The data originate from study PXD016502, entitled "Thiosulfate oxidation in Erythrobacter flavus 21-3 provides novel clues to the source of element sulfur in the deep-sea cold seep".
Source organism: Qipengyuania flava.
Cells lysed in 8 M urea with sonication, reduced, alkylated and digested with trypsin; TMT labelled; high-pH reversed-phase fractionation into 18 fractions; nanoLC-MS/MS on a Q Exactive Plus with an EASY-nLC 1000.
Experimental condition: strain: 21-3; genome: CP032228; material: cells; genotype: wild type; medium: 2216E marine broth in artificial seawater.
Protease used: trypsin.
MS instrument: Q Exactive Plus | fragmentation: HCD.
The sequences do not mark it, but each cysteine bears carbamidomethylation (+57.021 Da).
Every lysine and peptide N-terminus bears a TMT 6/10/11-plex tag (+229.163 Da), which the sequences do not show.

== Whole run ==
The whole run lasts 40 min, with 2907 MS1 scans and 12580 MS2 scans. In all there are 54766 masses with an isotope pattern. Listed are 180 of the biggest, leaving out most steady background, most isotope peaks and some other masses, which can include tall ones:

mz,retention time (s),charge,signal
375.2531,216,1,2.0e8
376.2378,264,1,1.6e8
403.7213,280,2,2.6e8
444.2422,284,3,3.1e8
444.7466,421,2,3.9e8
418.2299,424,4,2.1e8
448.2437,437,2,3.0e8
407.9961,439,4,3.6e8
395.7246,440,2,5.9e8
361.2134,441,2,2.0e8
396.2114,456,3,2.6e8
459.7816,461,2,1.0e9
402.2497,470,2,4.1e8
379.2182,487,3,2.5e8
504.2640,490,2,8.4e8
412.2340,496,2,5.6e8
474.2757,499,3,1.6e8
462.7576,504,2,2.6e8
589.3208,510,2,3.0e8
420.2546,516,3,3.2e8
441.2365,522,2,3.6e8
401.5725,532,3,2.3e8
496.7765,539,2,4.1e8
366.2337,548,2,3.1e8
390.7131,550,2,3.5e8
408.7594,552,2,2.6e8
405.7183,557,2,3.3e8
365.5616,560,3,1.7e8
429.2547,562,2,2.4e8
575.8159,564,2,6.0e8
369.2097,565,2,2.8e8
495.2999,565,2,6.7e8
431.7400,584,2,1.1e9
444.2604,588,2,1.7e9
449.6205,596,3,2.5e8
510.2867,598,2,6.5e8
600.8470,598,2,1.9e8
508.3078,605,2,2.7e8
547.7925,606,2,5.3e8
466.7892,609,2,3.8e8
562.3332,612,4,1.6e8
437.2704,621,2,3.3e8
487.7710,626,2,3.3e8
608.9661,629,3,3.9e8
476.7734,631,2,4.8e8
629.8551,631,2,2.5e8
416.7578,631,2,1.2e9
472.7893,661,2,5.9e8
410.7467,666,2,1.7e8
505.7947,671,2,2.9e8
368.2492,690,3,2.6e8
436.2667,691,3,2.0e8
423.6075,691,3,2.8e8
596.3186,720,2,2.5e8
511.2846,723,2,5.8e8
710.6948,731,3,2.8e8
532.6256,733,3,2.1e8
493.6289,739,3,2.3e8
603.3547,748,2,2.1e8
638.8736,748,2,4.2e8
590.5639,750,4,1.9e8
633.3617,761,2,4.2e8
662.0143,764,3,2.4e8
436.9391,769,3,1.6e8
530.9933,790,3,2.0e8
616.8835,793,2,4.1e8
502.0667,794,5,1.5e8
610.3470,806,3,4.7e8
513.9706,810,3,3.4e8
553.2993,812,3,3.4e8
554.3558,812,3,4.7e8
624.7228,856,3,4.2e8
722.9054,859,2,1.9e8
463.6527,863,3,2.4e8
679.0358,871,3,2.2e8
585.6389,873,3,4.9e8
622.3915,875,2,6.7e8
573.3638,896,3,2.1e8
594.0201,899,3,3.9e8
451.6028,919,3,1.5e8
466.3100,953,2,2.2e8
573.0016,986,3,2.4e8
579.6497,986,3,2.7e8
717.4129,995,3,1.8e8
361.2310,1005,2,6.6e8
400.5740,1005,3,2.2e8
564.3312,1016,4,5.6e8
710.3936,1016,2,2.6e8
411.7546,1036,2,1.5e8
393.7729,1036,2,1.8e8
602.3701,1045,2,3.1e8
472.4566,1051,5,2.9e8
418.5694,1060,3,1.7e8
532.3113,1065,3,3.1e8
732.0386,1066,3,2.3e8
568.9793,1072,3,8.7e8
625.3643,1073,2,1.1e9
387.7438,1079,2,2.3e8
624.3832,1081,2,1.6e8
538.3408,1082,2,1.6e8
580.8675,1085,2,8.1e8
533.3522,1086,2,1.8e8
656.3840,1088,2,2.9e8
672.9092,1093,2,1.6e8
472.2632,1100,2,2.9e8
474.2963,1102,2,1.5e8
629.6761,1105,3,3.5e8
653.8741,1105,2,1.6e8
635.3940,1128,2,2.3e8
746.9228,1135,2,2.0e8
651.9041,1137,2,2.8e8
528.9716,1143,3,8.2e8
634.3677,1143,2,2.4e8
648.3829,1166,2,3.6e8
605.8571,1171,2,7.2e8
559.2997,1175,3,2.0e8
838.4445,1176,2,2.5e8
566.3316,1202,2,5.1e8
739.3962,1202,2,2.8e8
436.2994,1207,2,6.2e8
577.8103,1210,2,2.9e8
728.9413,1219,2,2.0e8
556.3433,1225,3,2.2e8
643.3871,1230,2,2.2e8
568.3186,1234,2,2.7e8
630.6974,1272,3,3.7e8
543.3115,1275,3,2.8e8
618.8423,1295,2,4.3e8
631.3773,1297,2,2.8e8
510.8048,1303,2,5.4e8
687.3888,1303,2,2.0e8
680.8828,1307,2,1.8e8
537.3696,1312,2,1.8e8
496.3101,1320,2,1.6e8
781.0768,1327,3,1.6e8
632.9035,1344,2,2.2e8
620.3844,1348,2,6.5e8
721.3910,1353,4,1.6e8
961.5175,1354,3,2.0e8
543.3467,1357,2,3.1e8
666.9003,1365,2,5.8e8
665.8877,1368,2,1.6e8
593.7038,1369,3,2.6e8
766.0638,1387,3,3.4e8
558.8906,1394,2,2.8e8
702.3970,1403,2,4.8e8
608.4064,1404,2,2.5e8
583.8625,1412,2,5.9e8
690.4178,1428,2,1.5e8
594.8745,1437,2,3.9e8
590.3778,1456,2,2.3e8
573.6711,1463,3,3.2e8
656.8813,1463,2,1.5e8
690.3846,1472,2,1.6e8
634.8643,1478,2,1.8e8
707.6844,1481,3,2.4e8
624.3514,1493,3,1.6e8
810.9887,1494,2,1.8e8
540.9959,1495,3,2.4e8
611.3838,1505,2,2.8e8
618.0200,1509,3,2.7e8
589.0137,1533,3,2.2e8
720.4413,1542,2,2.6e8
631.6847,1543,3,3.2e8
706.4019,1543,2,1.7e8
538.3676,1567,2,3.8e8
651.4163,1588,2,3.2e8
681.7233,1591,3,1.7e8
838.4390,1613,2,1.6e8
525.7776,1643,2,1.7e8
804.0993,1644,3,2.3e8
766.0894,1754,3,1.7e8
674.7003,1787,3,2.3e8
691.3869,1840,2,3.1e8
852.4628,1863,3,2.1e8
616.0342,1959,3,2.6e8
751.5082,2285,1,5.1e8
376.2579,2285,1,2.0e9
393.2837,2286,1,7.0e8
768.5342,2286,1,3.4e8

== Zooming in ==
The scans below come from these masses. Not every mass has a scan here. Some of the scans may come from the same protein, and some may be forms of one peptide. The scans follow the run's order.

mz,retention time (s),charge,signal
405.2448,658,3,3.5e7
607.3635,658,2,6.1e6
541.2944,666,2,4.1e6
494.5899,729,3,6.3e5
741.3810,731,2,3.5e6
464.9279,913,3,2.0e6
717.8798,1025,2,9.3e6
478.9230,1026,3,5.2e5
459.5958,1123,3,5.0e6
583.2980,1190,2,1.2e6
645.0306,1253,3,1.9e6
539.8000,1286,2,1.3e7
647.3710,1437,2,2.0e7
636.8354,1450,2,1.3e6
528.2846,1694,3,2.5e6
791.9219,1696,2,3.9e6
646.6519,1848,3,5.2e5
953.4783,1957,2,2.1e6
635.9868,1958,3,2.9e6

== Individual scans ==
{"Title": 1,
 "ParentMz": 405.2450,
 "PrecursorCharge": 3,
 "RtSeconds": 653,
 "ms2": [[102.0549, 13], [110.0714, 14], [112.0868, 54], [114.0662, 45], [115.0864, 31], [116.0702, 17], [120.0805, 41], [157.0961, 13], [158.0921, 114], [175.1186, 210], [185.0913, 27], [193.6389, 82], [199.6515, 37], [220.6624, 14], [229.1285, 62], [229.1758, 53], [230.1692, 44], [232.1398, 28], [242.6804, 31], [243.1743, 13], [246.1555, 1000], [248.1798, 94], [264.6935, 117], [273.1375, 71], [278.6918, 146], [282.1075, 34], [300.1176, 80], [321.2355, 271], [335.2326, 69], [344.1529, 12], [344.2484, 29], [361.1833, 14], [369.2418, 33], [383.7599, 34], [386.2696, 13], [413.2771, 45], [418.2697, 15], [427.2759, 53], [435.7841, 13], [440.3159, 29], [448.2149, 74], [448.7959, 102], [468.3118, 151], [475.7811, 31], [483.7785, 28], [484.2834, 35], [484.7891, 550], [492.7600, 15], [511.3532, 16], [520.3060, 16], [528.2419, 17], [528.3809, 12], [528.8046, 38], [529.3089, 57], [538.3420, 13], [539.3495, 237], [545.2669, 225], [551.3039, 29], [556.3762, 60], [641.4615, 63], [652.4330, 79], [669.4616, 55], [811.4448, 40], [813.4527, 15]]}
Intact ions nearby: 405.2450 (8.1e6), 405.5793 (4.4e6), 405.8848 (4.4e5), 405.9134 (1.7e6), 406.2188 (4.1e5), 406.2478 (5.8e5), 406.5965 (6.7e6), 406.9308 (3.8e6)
Fragment ions: y1 175.1186 | y2 246.1555 | y3 361.1833 | y4 448.2149 | y5 545.2669 | y5++ 273.1375 | b1 386.2696 | b1++ 193.6389 | b2++ 243.1743 | b3 556.3762 | b3++ 278.6918 | b4 669.4616 | b4++ 335.2326 | b5++ 383.7599 | b6++ 427.2759 | b7++ 484.7891 | b8++ 520.3060 | y1-NH3 158.0921 | y2-NH3 229.1285 | y3-NH3 344.1529 | y5-NH3 528.2419 | b2-NH3 468.3118 | b3-NH3 539.3495 | b4-NH3 652.4330 | b6-H2O++ 418.2697 | b7-H2O++ 475.7811 | a3 528.3809 | a4 641.4615 | int. PS-CO 157.0961 | int. PS 185.0913 | int. PSD-H2O 282.1075 | int. PSD 300.1176 | R-NH3 immonium 112.0868 | whole tag 230.1692
Sequence: RVAIPSDAR
Reliability: 99%

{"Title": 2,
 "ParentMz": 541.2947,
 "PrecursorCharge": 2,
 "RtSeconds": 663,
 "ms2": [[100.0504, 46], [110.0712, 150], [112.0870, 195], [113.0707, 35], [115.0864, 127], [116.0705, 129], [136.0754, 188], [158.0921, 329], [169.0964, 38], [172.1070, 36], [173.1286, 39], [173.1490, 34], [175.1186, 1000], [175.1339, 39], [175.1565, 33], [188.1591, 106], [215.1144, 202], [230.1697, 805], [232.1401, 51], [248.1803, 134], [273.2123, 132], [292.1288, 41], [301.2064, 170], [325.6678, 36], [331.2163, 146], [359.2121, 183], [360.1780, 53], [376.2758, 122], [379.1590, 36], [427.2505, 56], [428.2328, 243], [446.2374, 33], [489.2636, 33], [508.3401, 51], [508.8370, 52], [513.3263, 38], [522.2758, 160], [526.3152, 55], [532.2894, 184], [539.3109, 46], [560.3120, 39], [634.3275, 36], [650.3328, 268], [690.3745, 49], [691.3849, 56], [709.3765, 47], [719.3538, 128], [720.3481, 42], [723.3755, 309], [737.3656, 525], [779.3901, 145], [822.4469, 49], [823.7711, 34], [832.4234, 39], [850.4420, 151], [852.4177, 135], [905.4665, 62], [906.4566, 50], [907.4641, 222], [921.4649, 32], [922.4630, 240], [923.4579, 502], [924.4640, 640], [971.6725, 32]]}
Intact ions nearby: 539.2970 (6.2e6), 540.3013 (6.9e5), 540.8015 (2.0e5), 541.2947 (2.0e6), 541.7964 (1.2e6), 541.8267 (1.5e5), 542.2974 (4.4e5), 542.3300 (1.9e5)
Fragment ions: y1 175.1186 | y2 232.1401 | y5 560.3120 | y6 723.3755 | b1 359.2121 | b2 522.2758 | b3 650.3328 | b4 737.3656 | b5 850.4420 | b6 907.4641 | y1-NH3 158.0921 | y2-NH3 215.1144 | b4-H2O 719.3538 | a1 331.2163 | precursor-H2O++ 532.2894 | int. YQ 292.1288 | int. YQS 379.1590 | R-NH3 immonium 112.0870 | Y immonium 136.0754 | whole tag 230.1697
Sequence: EYQSIGR
Reliability: 99%

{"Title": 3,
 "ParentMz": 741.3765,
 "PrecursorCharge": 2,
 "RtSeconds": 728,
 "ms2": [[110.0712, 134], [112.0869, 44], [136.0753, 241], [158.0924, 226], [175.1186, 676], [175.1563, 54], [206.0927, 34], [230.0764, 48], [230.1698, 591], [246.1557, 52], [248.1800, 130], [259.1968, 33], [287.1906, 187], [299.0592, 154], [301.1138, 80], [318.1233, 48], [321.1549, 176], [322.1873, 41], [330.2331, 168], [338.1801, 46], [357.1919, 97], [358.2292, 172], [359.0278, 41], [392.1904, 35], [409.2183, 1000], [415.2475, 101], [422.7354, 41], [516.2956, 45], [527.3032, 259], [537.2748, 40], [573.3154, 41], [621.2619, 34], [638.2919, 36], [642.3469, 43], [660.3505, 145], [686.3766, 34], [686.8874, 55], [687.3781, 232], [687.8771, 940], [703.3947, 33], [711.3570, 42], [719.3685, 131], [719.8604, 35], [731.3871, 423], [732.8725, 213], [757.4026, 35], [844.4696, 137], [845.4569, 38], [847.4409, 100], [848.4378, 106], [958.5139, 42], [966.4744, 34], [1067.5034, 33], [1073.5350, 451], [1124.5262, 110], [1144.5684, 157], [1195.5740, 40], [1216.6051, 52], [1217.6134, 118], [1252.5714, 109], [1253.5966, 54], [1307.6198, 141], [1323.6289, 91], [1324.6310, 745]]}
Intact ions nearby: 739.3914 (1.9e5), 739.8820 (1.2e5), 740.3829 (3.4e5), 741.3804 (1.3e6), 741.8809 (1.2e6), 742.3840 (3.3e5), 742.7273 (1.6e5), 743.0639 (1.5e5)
Fragment ions: y1 175.1186 | y2 338.1801 | y3 409.2183 | y5 638.2919 | y9 966.4744 | y10 1067.5034 | y11 1124.5262 | y12 1195.5740 | b1 287.1906 | b2 358.2292 | b3 415.2475 | b4 516.2956 | b5 573.3154 | b6 660.3505 | b7 731.3871 | b8 844.4696 | b9 958.5139 | b10 1073.5350 | b11 1144.5684 | b12 1307.6198 | y1-NH3 158.0924 | y2-NH3 321.1549 | y3-NH3 392.1904 | y5-NH3 621.2619 | b6-H2O 642.3469 | a1 259.1968 | a2 330.2331 | a7 703.3947 | precursor-NH3++ 732.8725 | int. ND 230.0764 | int. NDA 301.1138 | R-NH3 immonium 112.0869 | Y immonium 136.0753 | whole tag 230.1698
Sequence: GAGTGSAINDAYR
Reliability: 99%

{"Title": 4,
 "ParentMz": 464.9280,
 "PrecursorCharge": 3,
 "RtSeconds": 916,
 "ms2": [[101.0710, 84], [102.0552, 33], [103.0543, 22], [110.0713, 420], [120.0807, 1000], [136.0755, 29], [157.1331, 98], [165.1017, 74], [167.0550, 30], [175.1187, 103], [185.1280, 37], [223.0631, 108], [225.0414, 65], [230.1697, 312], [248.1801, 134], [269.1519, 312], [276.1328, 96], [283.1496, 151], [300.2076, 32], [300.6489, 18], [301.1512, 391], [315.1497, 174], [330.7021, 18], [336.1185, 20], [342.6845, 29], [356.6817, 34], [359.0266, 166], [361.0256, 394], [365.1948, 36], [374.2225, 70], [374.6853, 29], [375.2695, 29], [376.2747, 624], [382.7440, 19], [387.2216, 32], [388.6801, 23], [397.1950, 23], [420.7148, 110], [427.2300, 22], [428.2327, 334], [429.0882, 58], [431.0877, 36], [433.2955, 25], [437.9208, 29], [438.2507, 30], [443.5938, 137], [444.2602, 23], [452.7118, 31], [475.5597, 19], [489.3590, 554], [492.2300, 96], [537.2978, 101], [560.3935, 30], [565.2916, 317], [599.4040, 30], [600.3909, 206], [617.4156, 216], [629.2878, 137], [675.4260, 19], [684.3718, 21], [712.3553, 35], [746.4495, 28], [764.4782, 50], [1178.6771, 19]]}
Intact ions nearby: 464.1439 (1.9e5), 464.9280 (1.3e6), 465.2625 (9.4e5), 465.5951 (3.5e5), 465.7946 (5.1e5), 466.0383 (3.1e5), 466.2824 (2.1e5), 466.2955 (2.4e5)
Fragment ions: y1 376.2747 | y2 489.3590 | y3 617.4156 | y4 764.4782 | y4++ 382.7440 | b2 492.2300 | b3 629.2878 | b3++ 315.1497 | b4++ 388.6801 | b5++ 452.7118 | y3-H2O 599.4040 | y3-NH3 600.3909 | b2-CH4SO 428.2327 | b3-CH4SO 565.2916 | b4-CH4SO 712.3553 | precursor-CH4SO+++ 443.5938 | int. FQ 276.1328 | Q immonium 101.0710 | H immonium 110.0713 | F immonium 120.0807 | whole tag 230.1697
Sequence: M(ox)DHFQLK
Reliability: 99%

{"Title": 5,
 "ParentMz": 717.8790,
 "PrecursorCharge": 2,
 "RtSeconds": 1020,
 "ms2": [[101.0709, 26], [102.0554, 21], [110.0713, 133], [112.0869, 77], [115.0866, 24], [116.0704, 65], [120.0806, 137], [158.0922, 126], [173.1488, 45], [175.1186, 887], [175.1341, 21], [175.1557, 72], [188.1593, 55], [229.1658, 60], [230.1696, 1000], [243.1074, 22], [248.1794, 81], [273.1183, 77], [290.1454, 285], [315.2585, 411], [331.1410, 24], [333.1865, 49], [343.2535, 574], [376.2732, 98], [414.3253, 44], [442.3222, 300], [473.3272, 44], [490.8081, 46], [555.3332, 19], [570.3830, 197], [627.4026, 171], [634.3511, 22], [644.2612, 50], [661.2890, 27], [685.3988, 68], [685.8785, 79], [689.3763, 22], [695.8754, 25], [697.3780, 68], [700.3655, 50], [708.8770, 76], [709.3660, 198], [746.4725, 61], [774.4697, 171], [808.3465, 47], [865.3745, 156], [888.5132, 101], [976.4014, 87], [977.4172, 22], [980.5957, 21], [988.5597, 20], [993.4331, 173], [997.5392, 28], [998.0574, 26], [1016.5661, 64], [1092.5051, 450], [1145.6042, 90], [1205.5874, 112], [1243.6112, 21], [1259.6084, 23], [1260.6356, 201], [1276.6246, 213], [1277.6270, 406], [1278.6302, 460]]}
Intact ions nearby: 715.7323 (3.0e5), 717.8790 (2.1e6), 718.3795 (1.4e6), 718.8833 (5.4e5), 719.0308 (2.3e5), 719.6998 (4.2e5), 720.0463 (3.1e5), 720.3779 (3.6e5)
Fragment ions: y1 175.1186 | y2 290.1454 | y5 661.2890 | y7 865.3745 | y8 993.4331 | y9 1092.5051 | b1 343.2535 | b2 442.3222 | b3 570.3830 | b4 627.4026 | b5 774.4697 | b6 888.5132 | b7 1016.5661 | b8 1145.6042 | b9 1260.6356 | y1-NH3 158.0922 | y2-NH3 273.1183 | y5-NH3 644.2612 | y8-NH3 976.4014 | b9-NH3 1243.6112 | a1 315.2585 | a2 414.3253 | a5 746.4725 | precursor-H2O++ 708.8770 | precursor-NH3++ 709.3660 | int. NQ 243.1074 | Q immonium 101.0709 | E immonium 102.0554 | R-NH3 immonium 112.0869 | F immonium 120.0806 | whole tag 230.1696
Sequence: IVQGFNQEDR
Reliability: 99%

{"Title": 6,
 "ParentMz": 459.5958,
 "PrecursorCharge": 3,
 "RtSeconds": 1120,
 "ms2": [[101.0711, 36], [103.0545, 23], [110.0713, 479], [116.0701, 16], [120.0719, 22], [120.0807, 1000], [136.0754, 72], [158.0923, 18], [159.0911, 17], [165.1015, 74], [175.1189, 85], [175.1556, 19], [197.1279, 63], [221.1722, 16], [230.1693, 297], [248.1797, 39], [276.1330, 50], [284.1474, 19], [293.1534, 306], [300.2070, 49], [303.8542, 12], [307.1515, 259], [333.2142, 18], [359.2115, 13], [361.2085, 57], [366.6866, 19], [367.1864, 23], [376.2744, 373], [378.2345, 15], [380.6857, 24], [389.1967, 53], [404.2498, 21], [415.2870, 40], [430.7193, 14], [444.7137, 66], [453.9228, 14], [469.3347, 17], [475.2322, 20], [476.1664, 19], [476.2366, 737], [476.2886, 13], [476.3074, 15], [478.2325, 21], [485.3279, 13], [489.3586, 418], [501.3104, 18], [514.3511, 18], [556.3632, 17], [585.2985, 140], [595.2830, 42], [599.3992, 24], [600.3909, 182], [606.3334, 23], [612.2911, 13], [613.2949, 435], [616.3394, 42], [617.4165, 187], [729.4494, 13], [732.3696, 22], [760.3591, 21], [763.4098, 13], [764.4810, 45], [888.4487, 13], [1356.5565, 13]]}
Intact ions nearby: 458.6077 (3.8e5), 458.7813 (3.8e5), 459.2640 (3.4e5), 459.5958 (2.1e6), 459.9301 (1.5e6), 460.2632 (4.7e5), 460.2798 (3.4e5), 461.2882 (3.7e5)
Compared with scan 4, this peptide measures about 16.00 Da lighter. Shared peaks include that scan's y1, y2, y3 and y4. Moved by the same mass, divided by the ion's charge: that scan's b2 to 476.2366, b3 to 613.2949, b3++ to 307.1515, b4++ to 380.6857, b5++ to 444.7137.
Fragment ions: y1 376.2744 | y2 489.3586 | y3 617.4165 | y4 764.4810 | b1 361.2085 | b2 476.2366 | b3 613.2949 | b3++ 307.1515 | b4 760.3591 | b4++ 380.6857 | b5++ 444.7137 | y3-NH3 600.3909 | b3-H2O 595.2830 | a1 333.2142 | a3 585.2985 | a4 732.3696 | precursor-NH3+++ 453.9228 | int. FQ 276.1330 | Q immonium 101.0711 | H immonium 110.0713 | F immonium 120.0807 | whole tag 230.1693
Sequence: MDHFQLK
Reliability: 99%

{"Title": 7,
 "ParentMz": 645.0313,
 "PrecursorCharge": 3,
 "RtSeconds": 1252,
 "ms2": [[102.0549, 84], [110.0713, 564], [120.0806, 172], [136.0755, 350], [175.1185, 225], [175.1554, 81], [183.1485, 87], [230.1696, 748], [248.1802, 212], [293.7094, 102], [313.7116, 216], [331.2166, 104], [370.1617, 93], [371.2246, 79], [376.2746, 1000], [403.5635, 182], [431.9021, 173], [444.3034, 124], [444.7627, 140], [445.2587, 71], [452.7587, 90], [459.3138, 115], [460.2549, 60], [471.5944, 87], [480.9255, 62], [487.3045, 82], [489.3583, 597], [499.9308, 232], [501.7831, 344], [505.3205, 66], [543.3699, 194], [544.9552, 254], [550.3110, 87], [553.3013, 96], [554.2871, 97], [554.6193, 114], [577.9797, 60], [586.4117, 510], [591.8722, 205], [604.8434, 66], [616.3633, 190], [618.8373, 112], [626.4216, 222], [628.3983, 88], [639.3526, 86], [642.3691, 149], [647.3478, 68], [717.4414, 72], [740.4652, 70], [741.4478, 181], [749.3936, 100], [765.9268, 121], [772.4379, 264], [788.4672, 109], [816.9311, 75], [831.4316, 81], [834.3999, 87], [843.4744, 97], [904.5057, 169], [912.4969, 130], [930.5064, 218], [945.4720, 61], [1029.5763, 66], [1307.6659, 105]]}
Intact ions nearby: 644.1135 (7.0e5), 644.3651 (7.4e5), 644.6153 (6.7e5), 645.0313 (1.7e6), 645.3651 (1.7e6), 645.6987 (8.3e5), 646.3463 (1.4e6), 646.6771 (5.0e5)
Fragment ions: y1 376.2746 | y2 489.3583 | y3 626.4216 | y3++ 313.7116 | y4 741.4478 | y4++ 371.2246 | y5 904.5057 | y5++ 452.7587 | b1 331.2166 | b2 444.3034 | b3 543.3699 | b5 772.4379 | b6 843.4744 | b7 930.5064 | b8 1029.5763 | b10 1307.6659 | b7-H2O 912.4969 | precursor-NH3+++ 639.3526 | H immonium 110.0713 | Y immonium 136.0755 | whole tag 230.1696
Sequence: TIVNDASVYDHLK
Reliability: 99%

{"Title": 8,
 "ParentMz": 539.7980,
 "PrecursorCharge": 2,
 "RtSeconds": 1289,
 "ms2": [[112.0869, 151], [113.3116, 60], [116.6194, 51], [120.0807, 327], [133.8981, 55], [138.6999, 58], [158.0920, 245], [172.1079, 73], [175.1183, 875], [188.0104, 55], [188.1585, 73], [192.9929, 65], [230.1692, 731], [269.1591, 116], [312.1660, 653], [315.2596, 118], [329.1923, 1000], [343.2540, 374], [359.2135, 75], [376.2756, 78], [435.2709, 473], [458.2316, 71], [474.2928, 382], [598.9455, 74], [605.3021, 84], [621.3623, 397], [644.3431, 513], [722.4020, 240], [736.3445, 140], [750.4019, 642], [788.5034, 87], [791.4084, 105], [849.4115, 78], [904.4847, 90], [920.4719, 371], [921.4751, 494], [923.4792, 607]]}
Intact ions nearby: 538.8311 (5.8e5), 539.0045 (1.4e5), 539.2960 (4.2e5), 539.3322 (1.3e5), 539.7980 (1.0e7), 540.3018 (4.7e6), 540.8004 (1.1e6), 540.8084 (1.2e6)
Fragment ions: y1 175.1183 | y3 329.1923 | y4 458.2316 | y5 605.3021 | y6 736.3445 | b1 343.2540 | b2 474.2928 | b3 621.3623 | b4 750.4019 | b6 904.4847 | y1-NH3 158.0920 | y3-NH3 312.1660 | a1 315.2596 | R-NH3 immonium 112.0869 | F immonium 120.0807 | whole tag 230.1692
Sequence: LMFEPGR
Reliability: 99%

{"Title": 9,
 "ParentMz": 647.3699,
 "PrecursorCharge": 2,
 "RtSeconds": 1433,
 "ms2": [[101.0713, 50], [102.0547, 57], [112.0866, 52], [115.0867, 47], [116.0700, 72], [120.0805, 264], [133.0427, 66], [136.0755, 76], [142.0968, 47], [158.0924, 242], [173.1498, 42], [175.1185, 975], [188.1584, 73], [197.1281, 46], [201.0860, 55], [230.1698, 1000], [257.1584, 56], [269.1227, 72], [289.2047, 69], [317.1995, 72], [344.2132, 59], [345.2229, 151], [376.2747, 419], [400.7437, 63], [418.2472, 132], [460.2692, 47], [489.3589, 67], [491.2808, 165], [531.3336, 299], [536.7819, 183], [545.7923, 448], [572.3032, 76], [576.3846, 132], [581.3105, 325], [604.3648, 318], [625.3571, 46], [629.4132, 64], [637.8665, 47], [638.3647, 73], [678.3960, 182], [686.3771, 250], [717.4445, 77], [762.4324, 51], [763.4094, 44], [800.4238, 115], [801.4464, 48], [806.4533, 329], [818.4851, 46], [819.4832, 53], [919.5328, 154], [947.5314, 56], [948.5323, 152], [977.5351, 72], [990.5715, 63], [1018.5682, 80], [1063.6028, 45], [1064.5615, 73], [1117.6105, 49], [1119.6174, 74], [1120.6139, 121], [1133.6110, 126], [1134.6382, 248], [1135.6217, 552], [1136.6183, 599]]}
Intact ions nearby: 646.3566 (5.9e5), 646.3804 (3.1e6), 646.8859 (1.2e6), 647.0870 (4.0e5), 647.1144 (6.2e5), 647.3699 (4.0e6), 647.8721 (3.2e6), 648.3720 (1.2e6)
Fragment ions: y1 175.1185 | y6 763.4094 | y8 977.5351 | b1 317.1995 | b2 418.2472 | b3 531.3336 | b4 678.3960 | b5 806.4533 | b6 919.5328 | b7 990.5715 | b8 1119.6174 | y1-NH3 158.0924 | a1 289.2047 | precursor-H2O++ 638.3647 | Q immonium 101.0713 | E immonium 102.0547 | R-NH3 immonium 112.0866 | F immonium 120.0805 | whole tag 230.1698
Sequence: STIFQLAER
Reliability: 99%

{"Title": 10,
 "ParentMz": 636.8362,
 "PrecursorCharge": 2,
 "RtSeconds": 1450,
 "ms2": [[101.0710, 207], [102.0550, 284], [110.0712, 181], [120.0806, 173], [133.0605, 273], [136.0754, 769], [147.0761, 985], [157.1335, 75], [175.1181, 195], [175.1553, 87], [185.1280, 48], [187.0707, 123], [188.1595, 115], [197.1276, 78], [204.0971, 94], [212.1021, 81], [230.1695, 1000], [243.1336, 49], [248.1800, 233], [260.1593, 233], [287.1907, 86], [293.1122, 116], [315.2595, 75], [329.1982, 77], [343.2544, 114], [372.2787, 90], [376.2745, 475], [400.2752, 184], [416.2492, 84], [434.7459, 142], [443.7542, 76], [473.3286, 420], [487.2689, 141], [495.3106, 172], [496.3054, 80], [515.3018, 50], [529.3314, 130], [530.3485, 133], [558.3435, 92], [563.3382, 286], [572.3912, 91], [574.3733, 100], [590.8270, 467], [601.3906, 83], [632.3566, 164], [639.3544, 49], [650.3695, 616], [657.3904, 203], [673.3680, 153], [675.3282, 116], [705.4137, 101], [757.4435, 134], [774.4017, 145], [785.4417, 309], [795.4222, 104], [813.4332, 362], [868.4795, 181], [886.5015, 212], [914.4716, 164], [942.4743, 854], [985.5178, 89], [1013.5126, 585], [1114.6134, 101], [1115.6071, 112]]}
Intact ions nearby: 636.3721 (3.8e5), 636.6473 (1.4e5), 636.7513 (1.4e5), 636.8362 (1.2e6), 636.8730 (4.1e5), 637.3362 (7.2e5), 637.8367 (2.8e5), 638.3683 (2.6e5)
Fragment ions: y1 147.0761 | y2 260.1593 | b1 287.1907 | b2 400.2752 | b3 563.3382 | b4 650.3695 | b5 813.4332 | b6 942.4743 | b7 1013.5126 | y2-NH3 243.1336 | b4-H2O 632.3566 | b5-H2O 795.4222 | a2 372.2787 | a5 785.4417 | a7 985.5178 | Q immonium 101.0710 | E immonium 102.0550 | Y immonium 136.0754 | whole tag 230.1695
Sequence: GLYSYEALQ
Reliability: 99%

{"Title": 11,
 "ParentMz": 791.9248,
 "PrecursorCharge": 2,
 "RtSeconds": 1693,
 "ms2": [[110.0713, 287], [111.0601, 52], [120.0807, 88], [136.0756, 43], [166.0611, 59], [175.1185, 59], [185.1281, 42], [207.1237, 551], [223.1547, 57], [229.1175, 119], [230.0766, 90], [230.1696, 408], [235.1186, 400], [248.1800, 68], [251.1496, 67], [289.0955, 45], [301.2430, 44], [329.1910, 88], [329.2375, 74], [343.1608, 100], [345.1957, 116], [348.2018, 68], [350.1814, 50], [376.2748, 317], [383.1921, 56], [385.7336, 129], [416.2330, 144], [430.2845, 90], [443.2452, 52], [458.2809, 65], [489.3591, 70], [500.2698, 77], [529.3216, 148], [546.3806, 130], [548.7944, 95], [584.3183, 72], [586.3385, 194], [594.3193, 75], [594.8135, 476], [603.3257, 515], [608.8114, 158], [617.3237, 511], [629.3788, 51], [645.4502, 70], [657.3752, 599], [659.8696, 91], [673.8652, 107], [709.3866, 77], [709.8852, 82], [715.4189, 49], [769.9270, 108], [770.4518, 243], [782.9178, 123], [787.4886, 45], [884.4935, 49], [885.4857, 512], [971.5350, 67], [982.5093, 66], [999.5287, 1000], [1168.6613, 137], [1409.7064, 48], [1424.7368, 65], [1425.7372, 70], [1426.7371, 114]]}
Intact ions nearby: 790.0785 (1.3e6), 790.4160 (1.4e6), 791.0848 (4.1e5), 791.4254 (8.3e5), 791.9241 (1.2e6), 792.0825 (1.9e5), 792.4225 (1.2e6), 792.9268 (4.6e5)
Fragment ions: y5 584.3183 | b1 345.1957 | b2 416.2330 | b3 529.3216 | b4 586.3385 | b5 657.3752 | b6 770.4518 | b7 885.4857 | b8 999.5287 | b10++ 617.3237 | b11++ 673.8652 | b12++ 709.3866 | b8-NH3 982.5093 | b10-NH3++ 608.8114 | a5 629.3788 | a8 971.5350 | precursor-H2O++ 782.9178 | int. AL 185.1281 | int. PH-CO 207.1237 | int. HI-CO 223.1547 | int. LD 229.1175 | int. DN 230.0766 | int. PH 235.1186 | int. HI 251.1496 | int. LDN 343.1608 | int. PHI 348.2018 | H immonium 110.0713 | F immonium 120.0807 | whole tag 230.1696 | b12++ isotope 709.8852
Sequence: DALGALDNPHIAF
Reliability: 99%

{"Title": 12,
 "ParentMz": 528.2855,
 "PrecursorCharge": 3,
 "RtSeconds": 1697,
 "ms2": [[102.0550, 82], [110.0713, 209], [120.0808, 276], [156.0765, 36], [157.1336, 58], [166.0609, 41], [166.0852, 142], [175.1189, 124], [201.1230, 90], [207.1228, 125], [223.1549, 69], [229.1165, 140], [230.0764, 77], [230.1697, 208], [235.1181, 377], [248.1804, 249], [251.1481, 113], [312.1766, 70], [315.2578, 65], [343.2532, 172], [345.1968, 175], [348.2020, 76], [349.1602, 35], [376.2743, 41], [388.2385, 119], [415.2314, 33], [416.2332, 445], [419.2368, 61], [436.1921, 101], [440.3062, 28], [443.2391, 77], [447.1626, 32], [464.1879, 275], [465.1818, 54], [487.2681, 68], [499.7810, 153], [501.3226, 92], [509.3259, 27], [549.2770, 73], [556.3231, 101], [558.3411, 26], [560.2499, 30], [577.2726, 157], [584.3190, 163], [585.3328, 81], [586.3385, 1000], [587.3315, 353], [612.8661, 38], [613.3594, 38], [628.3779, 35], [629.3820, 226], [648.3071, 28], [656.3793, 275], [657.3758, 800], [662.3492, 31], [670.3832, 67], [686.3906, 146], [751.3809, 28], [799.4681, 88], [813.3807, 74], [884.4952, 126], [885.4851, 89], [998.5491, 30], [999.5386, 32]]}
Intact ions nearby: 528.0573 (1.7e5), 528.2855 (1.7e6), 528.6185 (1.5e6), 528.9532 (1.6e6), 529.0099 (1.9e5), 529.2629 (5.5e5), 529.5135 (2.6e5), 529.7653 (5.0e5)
Same neutral mass as scan 11, at another charge and at about the same time. The peaks in common include that scan's b1, b2, b4, b5, b7, b8 and y5.
Fragment ions: y1 166.0852 | y4 487.2681 | y5 584.3190 | y7 813.3807 | b1 345.1968 | b2 416.2332 | b4 586.3385 | b5 657.3758 | b7 885.4851 | b8 999.5386 | a2 388.2385 | a3 501.3226 | a4 558.3411 | a5 629.3820 | int. LD-CO 201.1230 | int. PH-CO 207.1228 | int. HI-CO 223.1549 | int. LD 229.1165 | int. DN 230.0764 | int. PH 235.1181 | int. HI 251.1481 | int. PHI 348.2020 | int. NPH 349.1602 | int. PHIA 419.2368 | int. DNPH 464.1879 | H immonium 110.0713 | F immonium 120.0808 | whole tag 230.1697
Sequence: DALGALDNPHIAF
Reliability: 99%

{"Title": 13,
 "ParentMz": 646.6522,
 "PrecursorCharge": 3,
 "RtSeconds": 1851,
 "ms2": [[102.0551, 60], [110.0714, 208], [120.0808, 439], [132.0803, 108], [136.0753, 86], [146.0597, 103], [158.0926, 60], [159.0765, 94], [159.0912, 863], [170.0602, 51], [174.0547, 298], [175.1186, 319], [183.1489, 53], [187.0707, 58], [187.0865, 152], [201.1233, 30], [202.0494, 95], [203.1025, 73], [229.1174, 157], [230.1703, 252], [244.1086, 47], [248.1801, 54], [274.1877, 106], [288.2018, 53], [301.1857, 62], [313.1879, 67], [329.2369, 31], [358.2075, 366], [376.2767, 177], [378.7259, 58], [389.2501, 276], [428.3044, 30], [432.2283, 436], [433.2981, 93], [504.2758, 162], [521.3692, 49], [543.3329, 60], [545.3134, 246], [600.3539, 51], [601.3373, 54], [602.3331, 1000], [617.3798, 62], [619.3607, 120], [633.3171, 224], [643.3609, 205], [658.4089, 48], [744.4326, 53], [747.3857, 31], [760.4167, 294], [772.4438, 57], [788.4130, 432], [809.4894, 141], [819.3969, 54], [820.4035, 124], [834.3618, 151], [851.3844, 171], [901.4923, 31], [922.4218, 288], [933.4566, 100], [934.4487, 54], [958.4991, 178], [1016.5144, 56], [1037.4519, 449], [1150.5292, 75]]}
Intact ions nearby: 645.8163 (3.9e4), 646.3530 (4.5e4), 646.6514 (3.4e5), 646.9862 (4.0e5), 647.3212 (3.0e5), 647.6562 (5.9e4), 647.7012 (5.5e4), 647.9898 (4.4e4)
Fragment ions: y1 175.1186 | y2 288.2018 | y3 389.2501 | y4 504.2758 | y5 633.3171 | y6 851.3844 | y7 922.4218 | y8 1037.4519 | y9 1150.5292 | b2 432.2283 | b3 545.3134 | b4 602.3331 | b5 788.4130 | b6 901.4923 | b7 1016.5144 | y1-NH3 158.0926 | y6-NH3 834.3618 | a5 760.4167 | int. DA-CO 159.0765 | int. DA 187.0707 | int. DI-CO 201.1233 | int. DI 229.1174 | int. GW 244.1086 | E immonium 102.0551 | W immonium 159.0912 | whole tag 230.1703
Sequence: SDIGWLDAW(diox)EDTLR
Reliability: 90%

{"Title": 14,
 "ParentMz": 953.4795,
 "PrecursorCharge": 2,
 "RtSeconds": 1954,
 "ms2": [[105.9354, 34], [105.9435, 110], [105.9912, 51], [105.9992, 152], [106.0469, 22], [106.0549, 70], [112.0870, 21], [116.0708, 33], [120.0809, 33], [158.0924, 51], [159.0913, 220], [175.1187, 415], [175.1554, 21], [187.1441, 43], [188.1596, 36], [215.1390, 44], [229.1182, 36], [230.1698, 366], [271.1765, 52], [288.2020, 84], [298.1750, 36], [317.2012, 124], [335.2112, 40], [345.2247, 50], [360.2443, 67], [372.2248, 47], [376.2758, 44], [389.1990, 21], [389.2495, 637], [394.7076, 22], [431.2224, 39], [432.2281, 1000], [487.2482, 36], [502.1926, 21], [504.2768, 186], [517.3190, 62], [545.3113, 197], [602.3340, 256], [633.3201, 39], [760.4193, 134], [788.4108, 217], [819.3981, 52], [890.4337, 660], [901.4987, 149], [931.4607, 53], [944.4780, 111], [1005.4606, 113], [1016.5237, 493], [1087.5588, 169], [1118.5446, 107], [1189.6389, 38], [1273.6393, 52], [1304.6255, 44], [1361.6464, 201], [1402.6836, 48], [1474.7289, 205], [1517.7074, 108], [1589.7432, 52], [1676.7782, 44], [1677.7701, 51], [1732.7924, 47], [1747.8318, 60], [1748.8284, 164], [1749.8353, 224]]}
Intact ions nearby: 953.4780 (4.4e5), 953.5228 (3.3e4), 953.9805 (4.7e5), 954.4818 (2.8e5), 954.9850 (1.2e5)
Relative to scan 13, this peptide measures about 31.99 Da lighter. The peaks in common include that scan's b5, b6, b7, y1, y2, y3, y4 and y5. Shifted by that mass: that scan's y6 to 819.3981, y7 to 890.4337, y8 to 1005.4606, y9 to 1118.5446.
Fragment ions: y1 175.1187 | y2 288.2020 | y3 389.2495 | y4 504.2768 | y5 633.3201 | y6 819.3981 | y7 890.4337 | y8 1005.4606 | y9 1118.5446 | y10 1304.6255 | y11 1361.6464 | y12 1474.7289 | y13 1589.7432 | b1 317.2012 | b2 432.2281 | b3 545.3113 | b4 602.3340 | b5 788.4108 | b6 901.4987 | b7 1016.5237 | b8 1087.5588 | b9 1273.6393 | b10 1402.6836 | b11 1517.7074 | y1-NH3 158.0924 | y2-NH3 271.1765 | y3-NH3 372.2248 | y4-NH3 487.2482 | a3 517.3190 | a5 760.4193 | precursor-H2O++ 944.4780 | int. TL-CO 187.1441 | int. TL 215.1390 | int. DI 229.1182 | int. DAWE 502.1926 | R-NH3 immonium 112.0870 | W immonium 159.0913 | whole tag 230.1698
Sequence: SDIGWLDAWEDTLR
Reliability: 99%

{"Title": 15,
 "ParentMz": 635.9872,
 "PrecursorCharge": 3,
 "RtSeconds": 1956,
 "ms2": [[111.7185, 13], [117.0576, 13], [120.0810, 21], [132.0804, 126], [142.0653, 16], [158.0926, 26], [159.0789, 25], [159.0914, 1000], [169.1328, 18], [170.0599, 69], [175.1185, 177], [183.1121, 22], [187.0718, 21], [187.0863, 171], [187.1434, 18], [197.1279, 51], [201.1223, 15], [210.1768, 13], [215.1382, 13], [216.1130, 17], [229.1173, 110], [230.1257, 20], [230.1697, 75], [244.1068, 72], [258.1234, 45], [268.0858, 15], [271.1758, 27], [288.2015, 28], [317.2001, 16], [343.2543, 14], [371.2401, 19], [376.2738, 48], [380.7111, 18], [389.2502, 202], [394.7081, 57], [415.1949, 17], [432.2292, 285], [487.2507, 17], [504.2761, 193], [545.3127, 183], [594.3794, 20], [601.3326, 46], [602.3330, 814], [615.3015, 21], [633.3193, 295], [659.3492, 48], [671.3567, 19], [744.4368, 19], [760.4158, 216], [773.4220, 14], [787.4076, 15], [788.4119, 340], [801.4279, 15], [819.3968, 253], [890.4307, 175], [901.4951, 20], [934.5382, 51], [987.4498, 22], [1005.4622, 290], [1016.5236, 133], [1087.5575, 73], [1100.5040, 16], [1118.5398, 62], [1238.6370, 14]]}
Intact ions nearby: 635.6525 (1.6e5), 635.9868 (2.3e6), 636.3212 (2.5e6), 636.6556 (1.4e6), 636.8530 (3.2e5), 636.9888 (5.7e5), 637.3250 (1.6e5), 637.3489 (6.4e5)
The same neutral mass as scan 14, at another charge and at about the same time. The peaks in common include scan 14's y2, y3, y4, y5, y6, y7, y8 and y9.
Fragment ions: y1 175.1185 | y2 288.2015 | y3 389.2502 | y4 504.2761 | y5 633.3193 | y6 819.3968 | y7 890.4307 | y8 1005.4622 | y9 1118.5398 | b1 317.2001 | b2 432.2292 | b3 545.3127 | b4 602.3330 | b5 788.4119 | b6 901.4951 | b7 1016.5236 | b8 1087.5575 | y1-NH3 158.0926 | y2-NH3 271.1758 | y3-H2O 371.2401 | y4-NH3 487.2507 | y5-H2O 615.3015 | y8-H2O 987.4498 | a5 760.4158 | int. DA 187.0718 | int. TL-CO 187.1434 | int. TL-H2O 197.1279 | int. DI-CO 201.1223 | int. TL 215.1382 | int. GW-CO 216.1130 | int. DI 229.1173 | int. GW 244.1068 | int. AW 258.1234 | int. WLD 415.1949 | W immonium 159.0914 | whole tag 230.1697
Sequence: SDIGWLDAWEDTLR
Reliability: 99%

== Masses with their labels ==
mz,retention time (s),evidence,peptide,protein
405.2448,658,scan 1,RVAIPSDAR,Peptidase S10 (A0A3T1CKG0)
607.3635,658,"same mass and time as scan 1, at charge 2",RVAIPSDAR,Peptidase S10 (A0A3T1CKG0)
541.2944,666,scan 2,EYQSIGR,Peptidase S10 (A0A3T1CKG0)
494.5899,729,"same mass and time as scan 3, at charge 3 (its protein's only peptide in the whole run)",GAGTGSAINDAYR,TonB-dependent receptor (A0A3T1CL41) (rests on one peptide)
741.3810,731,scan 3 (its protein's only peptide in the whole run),GAGTGSAINDAYR,TonB-dependent receptor (A0A3T1CL41) (rests on one peptide)
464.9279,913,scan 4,M(ox)DHFQLK,lysA
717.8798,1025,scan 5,IVQGFNQEDR,ATP-binding cassette domain-containing protein (A0A5P6N943)
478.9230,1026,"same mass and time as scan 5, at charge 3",IVQGFNQEDR,ATP-binding cassette domain-containing protein (A0A5P6N943)
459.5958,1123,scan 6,MDHFQLK,lysA
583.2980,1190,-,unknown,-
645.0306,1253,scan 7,TIVNDASVYDHLK,ATP-binding protein (A0A5P6N8V4)
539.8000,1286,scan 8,LMFEPGR,lysA
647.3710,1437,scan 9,STIFQLAER,ATP-binding cassette domain-containing protein (A0A5P6N943)
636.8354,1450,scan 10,GLYSYEALQ,ATP-binding protein (A0A5P6N8V4)
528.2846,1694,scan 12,DALGALDNPHIAF,lysA
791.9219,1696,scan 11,DALGALDNPHIAF,lysA
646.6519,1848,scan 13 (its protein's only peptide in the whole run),SDIGWLDAW(diox)EDTLR,Epimerase (A0A3T1CJG7) (rests on one peptide)
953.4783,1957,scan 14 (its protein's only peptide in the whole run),SDIGWLDAWEDTLR,Epimerase (A0A3T1CJG7) (rests on one peptide)
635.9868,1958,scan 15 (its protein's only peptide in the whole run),SDIGWLDAWEDTLR,Epimerase (A0A3T1CJG7) (rests on one peptide)

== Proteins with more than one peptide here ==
- Scans 1 and 2: 2 peptides of Peptidase S10 (EKJ_23260, A0A3T1CKG0, Qipengyuania flava). These scans cover residues 120-128 and 399-405 of its 503 residues.
- Scans 4, 6, 8, 11 and 12: 3 peptides of Diaminopimelate decarboxylase (lysA, A0A3T1CH21, Qipengyuania flava). These scans cover residues 1-7, 46-58 and 272-278 of its 420 residues.
- Scans 5 and 9: 2 peptides of ATP-binding cassette domain-containing protein (D0Y83_04080, A0A5P6N943, Qipengyuania flava). These scans cover residues 237-246 and 408-416 of its 609 residues.
- Scans 7 and 10: 2 peptides of ATP-binding protein (D0Y83_03655, A0A5P6N8V4, Qipengyuania flava). These scans cover residues 209-221 and 293-301 of its 434 residues.